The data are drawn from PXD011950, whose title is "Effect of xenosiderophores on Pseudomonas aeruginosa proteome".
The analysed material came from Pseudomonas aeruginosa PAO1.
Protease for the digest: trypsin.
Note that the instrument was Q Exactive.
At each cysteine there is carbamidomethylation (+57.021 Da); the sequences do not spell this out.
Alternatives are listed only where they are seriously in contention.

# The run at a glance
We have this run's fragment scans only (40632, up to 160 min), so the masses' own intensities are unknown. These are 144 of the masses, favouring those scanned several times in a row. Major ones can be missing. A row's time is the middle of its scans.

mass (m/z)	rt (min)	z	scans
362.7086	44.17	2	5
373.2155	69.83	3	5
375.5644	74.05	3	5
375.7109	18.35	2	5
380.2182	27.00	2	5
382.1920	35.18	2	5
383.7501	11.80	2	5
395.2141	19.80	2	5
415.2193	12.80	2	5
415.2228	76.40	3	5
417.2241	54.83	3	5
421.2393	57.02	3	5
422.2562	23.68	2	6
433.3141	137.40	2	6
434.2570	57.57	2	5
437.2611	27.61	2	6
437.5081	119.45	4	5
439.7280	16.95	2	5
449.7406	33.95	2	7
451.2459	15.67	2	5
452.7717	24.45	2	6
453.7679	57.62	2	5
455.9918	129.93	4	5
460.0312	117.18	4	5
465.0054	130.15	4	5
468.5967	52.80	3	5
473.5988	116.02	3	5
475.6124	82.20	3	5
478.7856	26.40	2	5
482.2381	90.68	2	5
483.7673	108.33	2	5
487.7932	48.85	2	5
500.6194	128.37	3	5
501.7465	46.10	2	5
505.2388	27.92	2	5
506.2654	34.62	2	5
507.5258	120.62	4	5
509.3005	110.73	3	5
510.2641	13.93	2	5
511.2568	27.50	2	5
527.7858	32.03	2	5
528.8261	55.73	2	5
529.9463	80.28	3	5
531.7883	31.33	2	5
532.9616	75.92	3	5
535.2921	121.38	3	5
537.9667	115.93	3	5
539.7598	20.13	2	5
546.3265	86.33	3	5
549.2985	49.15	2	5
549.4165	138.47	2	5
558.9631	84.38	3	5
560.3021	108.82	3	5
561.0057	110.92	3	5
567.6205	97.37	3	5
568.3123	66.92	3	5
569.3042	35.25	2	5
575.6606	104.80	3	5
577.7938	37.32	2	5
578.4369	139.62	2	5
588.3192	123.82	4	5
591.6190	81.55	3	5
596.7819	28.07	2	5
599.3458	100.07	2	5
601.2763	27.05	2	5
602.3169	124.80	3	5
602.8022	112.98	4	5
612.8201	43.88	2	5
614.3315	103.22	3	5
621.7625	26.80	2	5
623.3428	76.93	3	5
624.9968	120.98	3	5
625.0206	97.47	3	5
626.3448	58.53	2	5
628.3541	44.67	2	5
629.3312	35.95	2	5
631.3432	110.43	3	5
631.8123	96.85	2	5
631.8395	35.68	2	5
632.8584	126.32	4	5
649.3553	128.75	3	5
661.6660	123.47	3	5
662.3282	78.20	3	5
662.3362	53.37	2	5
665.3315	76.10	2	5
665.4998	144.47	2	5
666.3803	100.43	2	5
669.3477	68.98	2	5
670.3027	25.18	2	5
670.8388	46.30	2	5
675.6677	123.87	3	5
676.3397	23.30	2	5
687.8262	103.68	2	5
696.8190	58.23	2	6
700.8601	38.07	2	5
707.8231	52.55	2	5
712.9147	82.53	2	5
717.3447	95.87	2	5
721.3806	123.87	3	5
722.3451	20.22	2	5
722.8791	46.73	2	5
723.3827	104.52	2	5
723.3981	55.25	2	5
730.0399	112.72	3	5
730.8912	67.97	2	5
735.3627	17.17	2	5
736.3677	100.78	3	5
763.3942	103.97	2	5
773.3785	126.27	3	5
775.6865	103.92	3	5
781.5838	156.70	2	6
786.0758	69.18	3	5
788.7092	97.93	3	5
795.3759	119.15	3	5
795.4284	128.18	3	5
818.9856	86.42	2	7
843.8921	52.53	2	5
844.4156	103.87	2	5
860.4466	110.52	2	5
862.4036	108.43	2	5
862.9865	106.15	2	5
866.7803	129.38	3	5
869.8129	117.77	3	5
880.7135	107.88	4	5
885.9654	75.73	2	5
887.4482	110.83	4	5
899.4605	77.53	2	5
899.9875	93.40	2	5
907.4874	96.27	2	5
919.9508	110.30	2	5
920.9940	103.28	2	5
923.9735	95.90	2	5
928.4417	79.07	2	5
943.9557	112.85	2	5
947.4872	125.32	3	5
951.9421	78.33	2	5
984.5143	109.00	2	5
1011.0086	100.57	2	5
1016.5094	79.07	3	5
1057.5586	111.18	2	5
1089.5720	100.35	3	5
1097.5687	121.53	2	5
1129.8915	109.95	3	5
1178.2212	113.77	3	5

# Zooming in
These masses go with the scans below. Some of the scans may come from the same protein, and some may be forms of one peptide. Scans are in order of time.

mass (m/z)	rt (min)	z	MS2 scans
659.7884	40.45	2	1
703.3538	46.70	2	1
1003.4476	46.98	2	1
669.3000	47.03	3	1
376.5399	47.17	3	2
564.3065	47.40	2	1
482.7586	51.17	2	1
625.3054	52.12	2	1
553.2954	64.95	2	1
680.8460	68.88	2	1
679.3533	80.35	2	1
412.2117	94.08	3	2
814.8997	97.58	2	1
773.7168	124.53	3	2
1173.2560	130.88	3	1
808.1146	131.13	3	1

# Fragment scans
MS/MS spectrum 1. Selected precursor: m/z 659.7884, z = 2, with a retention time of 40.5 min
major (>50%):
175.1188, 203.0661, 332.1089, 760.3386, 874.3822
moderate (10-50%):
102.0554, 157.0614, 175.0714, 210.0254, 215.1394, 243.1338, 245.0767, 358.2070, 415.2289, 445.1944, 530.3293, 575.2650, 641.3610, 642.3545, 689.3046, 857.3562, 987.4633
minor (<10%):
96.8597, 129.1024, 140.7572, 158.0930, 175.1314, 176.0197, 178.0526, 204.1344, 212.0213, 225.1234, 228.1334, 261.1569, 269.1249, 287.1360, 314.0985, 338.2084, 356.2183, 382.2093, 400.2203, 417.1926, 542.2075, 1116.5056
Marked peaks:
204.1344  y2+ +GK
261.1569  y3+ +G
358.2070  y4+ +P
415.2289  y5+ +G
575.2650  y6+ +C
689.3046  y7+ +N
760.3386  y8+ +A
874.3822  y9+ +N
987.4633  y10+ +L
1116.5056  y11+ +E
203.0661  b2+ +SD
332.1089  b3+ +E
445.1944  b4+ +L
129.1024  y1-H2O+
857.3562  y9-NH3+
314.0985  b3-H2O+
542.2075  b5-NH3+
175.0714  a2+
215.1394  int EL-CO
225.1234  int EL-H2O
228.1334  int LN
243.1338  int EL
245.0767  int DE
269.1249  int GPGG
102.0554  imm(E)
Candidate: SDELNANCGPGGK (confidence 0.99)

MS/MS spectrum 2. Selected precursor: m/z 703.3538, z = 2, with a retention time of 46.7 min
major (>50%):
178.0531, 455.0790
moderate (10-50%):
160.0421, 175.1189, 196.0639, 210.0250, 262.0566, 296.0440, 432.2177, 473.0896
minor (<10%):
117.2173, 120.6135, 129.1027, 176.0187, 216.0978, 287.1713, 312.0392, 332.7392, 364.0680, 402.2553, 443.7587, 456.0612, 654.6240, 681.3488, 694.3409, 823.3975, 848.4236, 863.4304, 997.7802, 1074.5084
Marked peaks:
175.1189  y1+ +R
402.2553  y3+ +AR
863.4304  y8+
432.2177  y8++
216.0978  b3+ +SAG
1074.5084  y10-NH3+
694.3409  prec-H2O++
Candidate: SAGVLDTSSADARR (confidence 0.75)

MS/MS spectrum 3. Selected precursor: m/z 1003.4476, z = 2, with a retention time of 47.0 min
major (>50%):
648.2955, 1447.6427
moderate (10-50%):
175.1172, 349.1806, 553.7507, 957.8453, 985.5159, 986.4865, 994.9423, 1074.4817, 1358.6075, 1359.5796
Marked peaks:
175.1172  y1+ +R
349.1806  y3+ +SS
648.2955  y6+ +PSD
1074.4817  y10+
1447.6427  y13+ +PEF
1358.6075  b14+
994.9423  prec-NH3++
Candidate: ASGGASQPEFTSTHPSDSSR (confidence 0.90)

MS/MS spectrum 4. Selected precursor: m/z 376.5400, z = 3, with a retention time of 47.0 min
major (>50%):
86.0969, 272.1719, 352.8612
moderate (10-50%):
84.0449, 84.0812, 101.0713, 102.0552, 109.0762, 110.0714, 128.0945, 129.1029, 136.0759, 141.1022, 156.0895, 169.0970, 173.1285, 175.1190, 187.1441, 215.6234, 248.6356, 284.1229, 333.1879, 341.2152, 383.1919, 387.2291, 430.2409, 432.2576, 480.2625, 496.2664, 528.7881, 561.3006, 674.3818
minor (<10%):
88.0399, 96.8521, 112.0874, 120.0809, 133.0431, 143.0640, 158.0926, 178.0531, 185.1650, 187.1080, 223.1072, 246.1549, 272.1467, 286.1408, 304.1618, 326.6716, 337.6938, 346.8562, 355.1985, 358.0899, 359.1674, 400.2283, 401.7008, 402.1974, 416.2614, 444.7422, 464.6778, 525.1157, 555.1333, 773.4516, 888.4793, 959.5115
Marked peaks:
175.1190  y1+ +R
304.1618  y2+ +E
432.2576  y3+ +K
561.3006  y4+ +E
674.3818  y5+ +I
337.6938  y5++
773.4516  y6+ +V
387.2291  y6++
888.4793  y7+ +D
444.7422  y7++
959.5115  y8+ +A
480.2625  y8++
528.7881  y9++ +P
352.8612  y9+++
169.0970  b2+ +AP
158.0926  y1-NH3+
272.1467  y4-H2O++
141.1022  a2+
284.1229  int PAD
286.1408  int ADV
383.1919  int PADV
84.0449  imm(E-H2O)
84.0812  imm(K-NH3)
86.0969  imm(L/I)
88.0399  imm(D)
102.0552  imm(E)
112.0874  imm(R-NH3)
Candidate: APADVIEKER (confidence 0.99)

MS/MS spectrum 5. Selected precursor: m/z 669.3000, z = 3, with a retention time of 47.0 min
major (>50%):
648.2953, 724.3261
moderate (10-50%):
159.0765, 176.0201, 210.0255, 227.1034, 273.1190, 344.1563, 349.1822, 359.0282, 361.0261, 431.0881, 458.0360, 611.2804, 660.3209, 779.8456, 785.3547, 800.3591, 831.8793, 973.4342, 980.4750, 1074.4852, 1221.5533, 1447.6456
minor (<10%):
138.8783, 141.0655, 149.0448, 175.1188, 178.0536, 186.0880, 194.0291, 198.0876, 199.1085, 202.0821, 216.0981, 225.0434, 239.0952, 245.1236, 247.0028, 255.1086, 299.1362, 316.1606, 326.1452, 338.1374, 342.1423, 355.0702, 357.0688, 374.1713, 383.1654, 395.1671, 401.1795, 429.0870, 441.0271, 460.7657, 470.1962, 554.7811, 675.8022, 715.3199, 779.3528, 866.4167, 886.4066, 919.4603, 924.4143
The same neutral mass as scan 3, at another charge and at about the same time. Shared peaks include scan 3's y1+, y3+, y6+, y10+ and y13+.
Marked peaks:
175.1188  y1+ +R
349.1822  y3+ +SS
648.2953  y6+ +PSD
886.4066  y8+ +TH
973.4342  y9+ +S
1074.4852  y10+ +T
611.2804  y11++ +F
675.8022  y12++ +E
1447.6456  y13+ +P
724.3261  y13++
831.8793  y15++ +SQ
924.4143  y18++ +GGA
159.0765  b2+ +AS
216.0981  b3+ +G
273.1190  b4+ +G
344.1563  b5+ +A
785.3547  b9+
1221.5533  b13+
245.1236  y2-NH3+
715.3199  y13-H2O++
779.3528  y14-H2O++
779.8456  y14-NH3++
141.0655  b2-H2O+
198.0876  b3-H2O+
255.1086  b4-H2O+
326.1452  b5-H2O+
316.1606  a5+
186.0880  int GGA
199.1085  int PE-CO
202.0821  int SGG
227.1034  int PE
374.1713  int PEF
Candidate: ASGGASQPEFTSTHPSDSSR (confidence 0.99)

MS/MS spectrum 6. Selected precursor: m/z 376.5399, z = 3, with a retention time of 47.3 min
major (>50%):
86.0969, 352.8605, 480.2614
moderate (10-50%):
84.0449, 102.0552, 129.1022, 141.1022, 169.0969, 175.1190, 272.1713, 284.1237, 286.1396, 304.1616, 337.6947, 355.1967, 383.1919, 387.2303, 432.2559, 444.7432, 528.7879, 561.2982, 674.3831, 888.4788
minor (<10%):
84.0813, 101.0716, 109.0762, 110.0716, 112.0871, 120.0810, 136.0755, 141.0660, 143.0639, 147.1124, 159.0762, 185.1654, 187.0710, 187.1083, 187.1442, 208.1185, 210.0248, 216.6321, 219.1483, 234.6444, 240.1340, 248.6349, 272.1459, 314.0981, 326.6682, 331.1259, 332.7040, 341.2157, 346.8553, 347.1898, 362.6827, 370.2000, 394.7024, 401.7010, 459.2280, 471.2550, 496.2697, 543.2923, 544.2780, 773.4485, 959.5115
The same precursor as scan 4 and at about the same time. Shared peaks include that scan's y6+, y6++, y7+, y7++, y8+, y8++, y9++ and y9+++.
Marked peaks:
175.1190  y1+ +R
304.1616  y2+ +E
432.2559  y3+ +K
216.6321  y3++
561.2982  y4+ +E
674.3831  y5+ +I
337.6947  y5++
773.4485  y6+ +V
387.2303  y6++
888.4788  y7+ +D
444.7432  y7++
959.5115  y8+ +A
480.2614  y8++
528.7879  y9++ +P
352.8605  y9+++
169.0969  b2+ +AP
240.1340  b3+ +A
208.1185  y3-NH3++
543.2923  y4-H2O+
544.2780  y4-NH3+
272.1459  y4-H2O++
471.2550  y8-H2O++
141.1022  a2+
159.0762  int AD-CO
187.0710  int AD
284.1237  int PAD
286.1396  int ADV
383.1919  int PADV
84.0449  imm(E-H2O)
84.0813  imm(K-NH3)
86.0969  imm(L/I)
102.0552  imm(E)
112.0871  imm(R-NH3)
Candidate: APADVIEKER (confidence 0.99)

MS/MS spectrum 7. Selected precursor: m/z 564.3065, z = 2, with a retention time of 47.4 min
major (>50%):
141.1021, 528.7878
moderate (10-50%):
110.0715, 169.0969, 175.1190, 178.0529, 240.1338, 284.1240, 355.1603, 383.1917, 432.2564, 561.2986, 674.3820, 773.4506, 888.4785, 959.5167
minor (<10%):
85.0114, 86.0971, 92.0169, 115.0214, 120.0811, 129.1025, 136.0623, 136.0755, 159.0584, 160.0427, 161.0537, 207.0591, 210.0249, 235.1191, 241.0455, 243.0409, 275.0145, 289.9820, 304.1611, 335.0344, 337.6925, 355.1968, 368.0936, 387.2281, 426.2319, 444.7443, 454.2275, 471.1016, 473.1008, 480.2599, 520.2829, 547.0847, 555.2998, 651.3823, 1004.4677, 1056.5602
The same neutral mass as scan 4, in a different charge state and at about the same time. Recurring here: that scan's y5++, y6+, y6++, y7+, y7++, y8+, y8++ and y9++.
Marked peaks:
175.1190  y1+ +R
304.1611  y2+ +E
432.2564  y3+ +K
561.2986  y4+ +E
674.3820  y5+ +I
337.6925  y5++
773.4506  y6+ +V
387.2281  y6++
888.4785  y7+ +D
444.7443  y7++
959.5167  y8+ +A
480.2599  y8++
1056.5602  y9+ +P
528.7878  y9++
169.0969  b2+ +AP
240.1338  b3+ +A
355.1603  b4+ +D
454.2275  b5+ +V
141.1021  a2+
426.2319  a5+
555.2998  prec-H2O++
284.1240  int PAD
383.1917  int PADV
86.0971  imm(L/I)
Candidate: APADVIEKER (confidence 0.99)

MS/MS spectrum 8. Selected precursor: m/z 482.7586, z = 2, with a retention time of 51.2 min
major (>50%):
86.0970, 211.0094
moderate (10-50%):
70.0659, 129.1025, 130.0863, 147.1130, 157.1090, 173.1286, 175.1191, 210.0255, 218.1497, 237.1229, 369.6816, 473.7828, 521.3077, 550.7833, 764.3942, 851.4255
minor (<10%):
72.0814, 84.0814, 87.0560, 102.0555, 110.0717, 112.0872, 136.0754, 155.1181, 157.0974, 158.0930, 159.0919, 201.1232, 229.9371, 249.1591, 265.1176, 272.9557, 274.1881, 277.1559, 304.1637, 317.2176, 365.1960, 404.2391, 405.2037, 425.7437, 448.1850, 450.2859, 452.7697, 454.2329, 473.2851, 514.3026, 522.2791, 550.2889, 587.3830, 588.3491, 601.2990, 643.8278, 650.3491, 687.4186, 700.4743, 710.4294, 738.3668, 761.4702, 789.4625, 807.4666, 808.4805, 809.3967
Marked peaks:
147.1130  y1+ +K
218.1497  y2+ +A
317.2176  y3+ +V
521.3077  y5+ +GF
650.3491  y6+ +E
764.3942  y7+ +N
851.4255  y8+ +S
201.1232  b2+ +LS
129.1025  y1-H2O+
130.0863  y1-NH3+
173.1286  a2+
304.1637  int GFV
448.1850  int NEGF
72.0814  imm(V)
84.0814  imm(K-NH3)
86.0970  imm(L/I)
87.0560  imm(N)
102.0555  imm(E)
Candidate: LSNEGFVAK (confidence 0.99)

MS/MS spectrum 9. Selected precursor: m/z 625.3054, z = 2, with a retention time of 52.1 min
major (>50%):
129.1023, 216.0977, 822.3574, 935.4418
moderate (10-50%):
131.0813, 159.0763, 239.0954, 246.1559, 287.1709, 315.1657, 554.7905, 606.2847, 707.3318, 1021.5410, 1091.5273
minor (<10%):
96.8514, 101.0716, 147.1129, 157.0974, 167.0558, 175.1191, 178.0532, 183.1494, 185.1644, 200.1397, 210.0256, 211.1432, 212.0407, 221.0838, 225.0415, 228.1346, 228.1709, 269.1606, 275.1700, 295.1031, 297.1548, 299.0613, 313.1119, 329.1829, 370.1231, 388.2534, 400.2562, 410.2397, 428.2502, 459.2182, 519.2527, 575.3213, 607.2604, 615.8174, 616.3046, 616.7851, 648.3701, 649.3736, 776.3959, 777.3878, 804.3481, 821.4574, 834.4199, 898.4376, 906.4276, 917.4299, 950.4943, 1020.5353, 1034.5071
Marked peaks:
175.1191  y1+ +R
246.1559  y2+ +A
519.2527  y5+ +SAD
606.2847  y6+ +S
707.3318  y7+ +T
822.3574  y8+ +D
935.4418  y9+ +L
1034.5071  y10+ +V
1091.5273  y11+ +G
159.0763  b2+ +SA
216.0977  b3+ +G
315.1657  b4+ +V
428.2502  b5+ +L
804.3481  y8-H2O+
917.4299  y9-H2O+
459.2182  y9-H2O++
297.1548  b4-H2O+
410.2397  b5-H2O+
131.0813  a2+
287.1709  a4+
400.2562  a5+
616.3046  prec-H2O++
616.7851  prec-NH3++
129.1023  int GV-CO
157.0974  int GV
228.1346  int AGV
Candidate: SAGVLDTSSADAR (confidence 0.99)

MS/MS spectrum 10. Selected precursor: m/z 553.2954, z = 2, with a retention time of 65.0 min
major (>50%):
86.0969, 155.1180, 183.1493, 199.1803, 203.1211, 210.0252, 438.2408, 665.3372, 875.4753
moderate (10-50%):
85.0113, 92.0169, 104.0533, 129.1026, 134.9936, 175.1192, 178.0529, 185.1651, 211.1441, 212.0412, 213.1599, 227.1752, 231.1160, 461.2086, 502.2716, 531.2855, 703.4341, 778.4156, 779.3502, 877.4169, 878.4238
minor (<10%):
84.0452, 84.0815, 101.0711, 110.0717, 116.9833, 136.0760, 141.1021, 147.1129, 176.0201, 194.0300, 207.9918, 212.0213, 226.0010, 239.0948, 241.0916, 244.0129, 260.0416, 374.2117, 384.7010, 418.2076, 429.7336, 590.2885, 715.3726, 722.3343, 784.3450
Marked peaks:
175.1192  y1+ +R
374.2117  y3+ +QA
502.2716  y4+ +Q
665.3372  y5+ +Y
778.4156  y6+ +L
875.4753  y7+ +P
438.2408  y7++
231.1160  b2+ +VM
203.1211  a2+
183.1493  int PL-CO
211.1441  int PL
84.0452  imm(Q-NH3)
86.0969  imm(L/I)
101.0711  imm(Q)
104.0533  imm(M)
136.0760  imm(Y)
Candidate: VMPLYQQAR (confidence 0.99)

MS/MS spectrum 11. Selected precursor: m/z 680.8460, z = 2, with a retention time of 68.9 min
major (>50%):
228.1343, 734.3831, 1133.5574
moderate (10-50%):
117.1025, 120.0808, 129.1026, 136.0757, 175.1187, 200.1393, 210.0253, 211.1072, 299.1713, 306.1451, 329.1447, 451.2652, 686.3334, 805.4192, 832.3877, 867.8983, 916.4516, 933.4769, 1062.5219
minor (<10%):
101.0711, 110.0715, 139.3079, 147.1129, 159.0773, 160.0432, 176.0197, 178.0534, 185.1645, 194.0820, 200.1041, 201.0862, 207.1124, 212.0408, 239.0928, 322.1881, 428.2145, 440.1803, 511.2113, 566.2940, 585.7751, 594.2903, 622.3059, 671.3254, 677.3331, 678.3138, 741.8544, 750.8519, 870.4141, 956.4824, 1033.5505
Marked peaks:
175.1187  y1+ +R
451.2652  y3+ +YI
566.2940  y4+ +D
734.3831  y6+ +PA
805.4192  y7+ +A
933.4769  y8+ +Q
1062.5219  y9+ +E
1133.5574  y10+ +A
228.1343  b2+ +VQ
299.1713  b3+ +A
428.2145  b4+ +E
916.4516  y8-NH3+
622.3059  y11-H2O++
211.1072  b2-NH3+
200.1393  a2+
200.1041  int QA
201.0862  int AE
329.1447  int QAE
101.0711  imm(Q)
136.0757  imm(Y)
Candidate: VQAEQAPADYIR (confidence 0.99)

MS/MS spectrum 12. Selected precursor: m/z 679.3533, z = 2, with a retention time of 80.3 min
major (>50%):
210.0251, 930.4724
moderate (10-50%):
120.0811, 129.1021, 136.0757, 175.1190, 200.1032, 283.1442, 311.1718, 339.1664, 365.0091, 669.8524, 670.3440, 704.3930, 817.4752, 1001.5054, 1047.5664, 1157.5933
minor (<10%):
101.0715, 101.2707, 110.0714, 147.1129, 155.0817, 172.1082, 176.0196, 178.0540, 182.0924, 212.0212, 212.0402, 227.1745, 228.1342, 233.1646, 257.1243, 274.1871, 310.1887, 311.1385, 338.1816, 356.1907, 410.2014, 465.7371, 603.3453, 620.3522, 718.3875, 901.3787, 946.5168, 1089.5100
Marked peaks:
147.1129  y1+ +K
603.3453  y6+
704.3930  y7+ +T
817.4752  y8+ +L
946.5168  y9+ +E
1047.5664  y10+ +T
311.1385  b2+ +YF
129.1021  y1-H2O+
283.1442  a2+
670.3440  prec-H2O++
101.0715  imm(Q)
120.0811  imm(F)
136.0757  imm(Y)
Candidate: YFTELTTGQVAK (confidence 0.98)
Probably mixed in: QAGVAPDEVMLAR (2+, m/z 678.85): y1+ 175.1190, b2+ 200.1032, b3+ 257.1243, b4+ 356.1907, y6+ 718.3875, y8+ 930.4724, y9+ 1001.5054, y11+ 1157.5933

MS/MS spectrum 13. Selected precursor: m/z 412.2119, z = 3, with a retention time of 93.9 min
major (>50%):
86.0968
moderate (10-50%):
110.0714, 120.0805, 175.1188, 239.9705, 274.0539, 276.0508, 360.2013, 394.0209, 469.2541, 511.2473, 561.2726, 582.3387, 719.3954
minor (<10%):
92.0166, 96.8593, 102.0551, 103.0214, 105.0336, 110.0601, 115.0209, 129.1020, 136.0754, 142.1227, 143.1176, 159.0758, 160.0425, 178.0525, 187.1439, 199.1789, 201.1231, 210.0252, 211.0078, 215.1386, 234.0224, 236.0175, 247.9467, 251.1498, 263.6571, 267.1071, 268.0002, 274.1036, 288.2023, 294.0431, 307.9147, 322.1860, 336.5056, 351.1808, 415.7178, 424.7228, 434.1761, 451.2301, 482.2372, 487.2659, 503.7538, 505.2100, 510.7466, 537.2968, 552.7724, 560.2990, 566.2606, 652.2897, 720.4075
Marked peaks:
175.1188  y1+ +R
322.1860  y2+ +F
469.2541  y3+ +F
582.3387  y4+ +L
719.3954  y5+ +H
360.2013  y5++
424.7228  y6++ +E
482.2372  y7++ +D
510.7466  y8++ +G
561.2726  y9++ +T
215.1386  b2+ +IT
415.7178  y6-H2O++
187.1439  a2+
159.0758  int TG
251.1498  int HL
267.1071  int EH
274.1036  int TGD
86.0968  imm(L/I)
102.0551  imm(E)
110.0714  imm(H)
120.0805  imm(F)
511.2473  y8++ iso1
Candidate: ITGDEHLFFR (confidence 0.99)

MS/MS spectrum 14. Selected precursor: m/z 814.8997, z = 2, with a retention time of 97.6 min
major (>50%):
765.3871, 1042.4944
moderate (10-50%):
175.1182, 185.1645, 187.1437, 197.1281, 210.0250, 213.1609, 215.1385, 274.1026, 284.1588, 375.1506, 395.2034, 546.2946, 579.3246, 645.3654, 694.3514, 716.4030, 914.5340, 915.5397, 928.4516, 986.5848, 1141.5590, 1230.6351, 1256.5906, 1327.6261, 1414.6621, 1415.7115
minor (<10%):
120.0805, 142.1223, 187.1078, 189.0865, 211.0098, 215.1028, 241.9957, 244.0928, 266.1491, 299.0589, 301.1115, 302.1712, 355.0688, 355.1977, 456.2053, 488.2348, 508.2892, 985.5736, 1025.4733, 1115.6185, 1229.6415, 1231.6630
Marked peaks:
175.1182  y1+ +R
395.2034  y3+ +GY
508.2892  y4+ +L
579.3246  y5+ +A
694.3514  y6+ +D
765.3871  y7+ +A
928.4516  y8+ +Y
1042.4944  y9+ +N
1141.5590  y10+ +V
1256.5906  y11+ +D
1327.6261  y12+ +A
1414.6621  y13+ +S
215.1385  b2+ +LT
302.1712  b3+ +S
488.2348  b5+ +AD
1025.4733  y9-NH3+
197.1281  b2-H2O+
284.1588  b3-H2O+
355.1977  b4-H2O+
187.1437  a2+
187.1078  int DV-CO
189.0865  int TS
215.1028  int DV
274.1026  int SAD
375.1506  int TSAD
Candidate: LTSADVNYADALGYR (confidence 0.99)
Probably mixed in: VIGQDEAVVAVSNAVR (2+, m/z 813.94): b2+ 213.1609, y6+ 645.3654, y7+ 716.4030, y10+ 985.5736, y12+ 1229.6415

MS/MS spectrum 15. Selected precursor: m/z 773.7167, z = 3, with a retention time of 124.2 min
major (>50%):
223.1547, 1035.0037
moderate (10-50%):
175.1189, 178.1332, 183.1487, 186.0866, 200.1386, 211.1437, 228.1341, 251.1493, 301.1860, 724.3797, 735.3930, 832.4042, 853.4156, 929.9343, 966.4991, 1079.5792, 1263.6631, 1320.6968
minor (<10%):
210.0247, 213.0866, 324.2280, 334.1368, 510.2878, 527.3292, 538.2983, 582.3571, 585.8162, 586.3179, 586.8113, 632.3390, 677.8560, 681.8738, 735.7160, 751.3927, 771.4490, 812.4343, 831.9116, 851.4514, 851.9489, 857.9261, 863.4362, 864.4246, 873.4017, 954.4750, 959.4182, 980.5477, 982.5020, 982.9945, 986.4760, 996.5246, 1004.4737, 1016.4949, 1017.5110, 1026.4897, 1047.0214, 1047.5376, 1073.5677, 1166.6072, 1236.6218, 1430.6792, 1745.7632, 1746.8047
Marked peaks:
1430.6792  y12+
1745.7632  y15+ +ADE
873.4017  y15++
929.9343  y16++ +I
986.4760  y17++ +I
1035.0037  y18++ +P
251.1493  b2+ +HI
1026.4897  y18-NH3++
223.1547  a2+
324.2280  int IPI
334.1368  int EFG
510.2878  int PIIAD
Candidate: HIPIIADEYVDREFGTGCVK (confidence 0.90)

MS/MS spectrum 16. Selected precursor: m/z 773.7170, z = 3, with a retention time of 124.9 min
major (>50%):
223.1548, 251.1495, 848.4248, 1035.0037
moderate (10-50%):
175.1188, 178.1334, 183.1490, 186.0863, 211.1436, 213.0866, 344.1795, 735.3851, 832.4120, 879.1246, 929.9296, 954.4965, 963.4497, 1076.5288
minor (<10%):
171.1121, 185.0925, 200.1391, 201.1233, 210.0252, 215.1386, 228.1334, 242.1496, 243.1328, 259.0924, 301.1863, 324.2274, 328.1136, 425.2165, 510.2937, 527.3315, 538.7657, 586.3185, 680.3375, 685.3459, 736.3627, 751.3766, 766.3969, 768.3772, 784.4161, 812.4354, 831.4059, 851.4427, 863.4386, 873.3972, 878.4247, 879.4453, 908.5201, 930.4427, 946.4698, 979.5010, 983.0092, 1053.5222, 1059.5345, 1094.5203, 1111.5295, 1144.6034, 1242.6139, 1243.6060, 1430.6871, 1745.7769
Marked peaks:
175.1188  y1+ +R
680.3375  y5+
751.3766  y6+ +A
848.4248  y7+ +P
963.4497  y8+ +D
1076.5288  y9+ +L
538.7657  y9++
242.1496  b2+ +QL
685.3459  b7+
784.4161  b8+ +V
1242.6139  b12+
831.4059  y7-NH3+
766.3969  b8-H2O+
1111.5295  b11-H2O+
301.1863  a3+
832.4120  y7-NH3+ iso1
Candidate: QLSAGDLVEESLLDPANDYLR selected as M+1 (confidence 0.90)

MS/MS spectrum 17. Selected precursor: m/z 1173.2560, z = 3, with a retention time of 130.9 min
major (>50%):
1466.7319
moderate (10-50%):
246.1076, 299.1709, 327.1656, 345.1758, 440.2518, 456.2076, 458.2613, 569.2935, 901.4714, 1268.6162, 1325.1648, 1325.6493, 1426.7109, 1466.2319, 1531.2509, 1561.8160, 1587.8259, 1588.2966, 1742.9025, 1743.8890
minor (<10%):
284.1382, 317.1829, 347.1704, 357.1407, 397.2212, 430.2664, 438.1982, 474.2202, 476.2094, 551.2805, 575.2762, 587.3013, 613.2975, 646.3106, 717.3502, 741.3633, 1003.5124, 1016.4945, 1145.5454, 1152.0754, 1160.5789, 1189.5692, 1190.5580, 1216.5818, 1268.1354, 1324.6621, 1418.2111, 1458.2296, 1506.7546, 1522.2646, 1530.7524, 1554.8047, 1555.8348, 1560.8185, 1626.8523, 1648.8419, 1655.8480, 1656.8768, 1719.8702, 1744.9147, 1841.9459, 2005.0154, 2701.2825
Marked peaks:
347.1704  y3+ +DGR
476.2094  y4+ +E
575.2762  y5+ +V
646.3106  y6+ +A
717.3502  y7+ +A
901.4714  y9+ +AI
1016.4945  y10+ +D
1145.5454  y11+ +E
1216.5818  y12+ +A
1426.7109  y14+ +PL
1554.8047  y15+ +K
1655.8480  y16+ +T
1742.9025  y17+ +S
1841.9459  y18+ +V
2005.0154  y19+ +Y
1268.1354  y23++
1324.6621  y24++ +L
1466.2319  y26++ +PW
1530.7524  y27++ +E
246.1076  b3+ +SGT
345.1758  b4+ +V
458.2613  b5+ +I
587.3013  b6+ +E
327.1656  b4-H2O+
440.2518  b5-H2O+
569.2935  b6-H2O+
317.1829  a4+
430.2664  a5+
284.1382  int PW
397.2212  int PWL
613.2975  int PWLTD
1325.1648  y24++ iso1
1531.2509  y27++ iso1
Candidate: SGTVIEPWLTDQWYVSTKPLAEDAIAAVEDGR (confidence 0.99)

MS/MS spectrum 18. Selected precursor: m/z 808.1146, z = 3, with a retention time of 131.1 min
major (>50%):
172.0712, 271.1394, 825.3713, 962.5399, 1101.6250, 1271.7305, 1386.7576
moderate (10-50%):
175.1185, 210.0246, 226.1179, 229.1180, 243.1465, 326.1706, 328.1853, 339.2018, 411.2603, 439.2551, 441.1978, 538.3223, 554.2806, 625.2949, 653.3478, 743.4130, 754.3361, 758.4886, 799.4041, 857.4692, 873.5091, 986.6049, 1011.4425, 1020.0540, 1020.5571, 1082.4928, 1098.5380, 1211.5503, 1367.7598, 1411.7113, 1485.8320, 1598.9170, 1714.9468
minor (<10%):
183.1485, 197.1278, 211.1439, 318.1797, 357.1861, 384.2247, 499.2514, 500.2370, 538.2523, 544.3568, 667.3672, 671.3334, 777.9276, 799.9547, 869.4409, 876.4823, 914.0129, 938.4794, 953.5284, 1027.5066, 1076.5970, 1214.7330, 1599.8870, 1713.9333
Marked peaks:
175.1185  y1+ +R
544.3568  y4+ +LQK
758.4886  y6+ +TL
873.5091  y7+ +D
986.6049  y8+ +L
1101.6250  y9+ +D
1271.7305  y11+ +GI
1386.7576  y12+ +D
1485.8320  y13+ +V
743.4130  y13++
1598.9170  y14+ +I
799.9547  y14++
1713.9333  y15+ +D
857.4692  y15++
914.0129  y16++ +L
962.5399  y17++ +P
1020.0540  y18++ +D
1076.5970  y19++ +L
172.0712  b2+ +GN
271.1394  b3+ +V
384.2247  b4+ +L
499.2514  b5+ +D
953.5284  y17-H2O++
243.1465  a3+
183.1485  int PL-CO
211.1439  int PL
229.1180  int LD
326.1706  int LDP
328.1853  int VLD
439.2551  int LDPL
441.1978  int DPLD
538.3223  int PLDIV
653.3478  int PLDIVD
1020.5571  y18++ iso1
Candidate: GNVLDPLDIVDGIDLDTLLQKR (confidence 0.99)
Probably mixed in: DKADLQQLDALEAWAESSFER (3+, m/z 808.06): y5+ 625.2949, b6+ 671.3334, y6+ 754.3361, y7+ 825.3713, b9+ 1027.5066, y9+ 1082.4928, b10+ 1098.5380, b13+ 1411.7113

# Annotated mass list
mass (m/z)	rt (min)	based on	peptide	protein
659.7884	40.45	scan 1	SDELNANCGPGGK	Peptidase M48 domain-containing protein (Q9HVF9)
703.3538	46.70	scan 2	SAGVLDTSSADARR (uncertain)	Peptidase M48 domain-containing protein (Q9HVF9), if the peptide is right
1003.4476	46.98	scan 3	ASGGASQPEFTSTHPSDSSR	Peptidase M48 domain-containing protein (Q9HVF9)
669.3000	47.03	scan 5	ASGGASQPEFTSTHPSDSSR	Peptidase M48 domain-containing protein (Q9HVF9)
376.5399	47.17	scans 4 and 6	APADVIEKER	valS
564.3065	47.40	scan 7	APADVIEKER	valS
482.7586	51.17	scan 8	LSNEGFVAK	valS
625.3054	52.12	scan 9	SAGVLDTSSADAR	Peptidase M48 domain-containing protein (Q9HVF9)
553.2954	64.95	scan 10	VMPLYQQAR	Peptidase M48 domain-containing protein (Q9HVF9)
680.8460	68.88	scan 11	VQAEQAPADYIR	mutS
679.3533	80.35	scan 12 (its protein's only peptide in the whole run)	YFTELTTGQVAK	Probable 3-hydroxyacyl-CoA dehydrogenase (Q9I300) (rests on one peptide)
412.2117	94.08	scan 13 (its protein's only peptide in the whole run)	ITGDEHLFFR	atpB (rests on one peptide)
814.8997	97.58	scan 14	LTSADVNYADALGYR	hom
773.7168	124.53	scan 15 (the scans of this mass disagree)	HIPIIADEYVDREFGTGCVK	valS
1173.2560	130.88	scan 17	SGTVIEPWLTDQWYVSTKPLAEDAIAAVEDGR	valS
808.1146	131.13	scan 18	GNVLDPLDIVDGIDLDTLLQKR	valS

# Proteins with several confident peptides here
- Scans 1, 3, 5, 9 and 10: 4 peptides of Peptidase M48 domain-containing protein (PA4632, Q9HVF9). These scans cover residues 64-76, 108-120, 232-251 and 262-270 of its 273 residues. Scan 2 may belong here too.
- Scans 4, 6, 7, 8, 15, 17 and 18: 5 peptides of Valine--tRNA ligase (valS, Q9HXH0). These scans cover residues 255-274, 367-398, 557-578 and 909-927 of its 950 residues.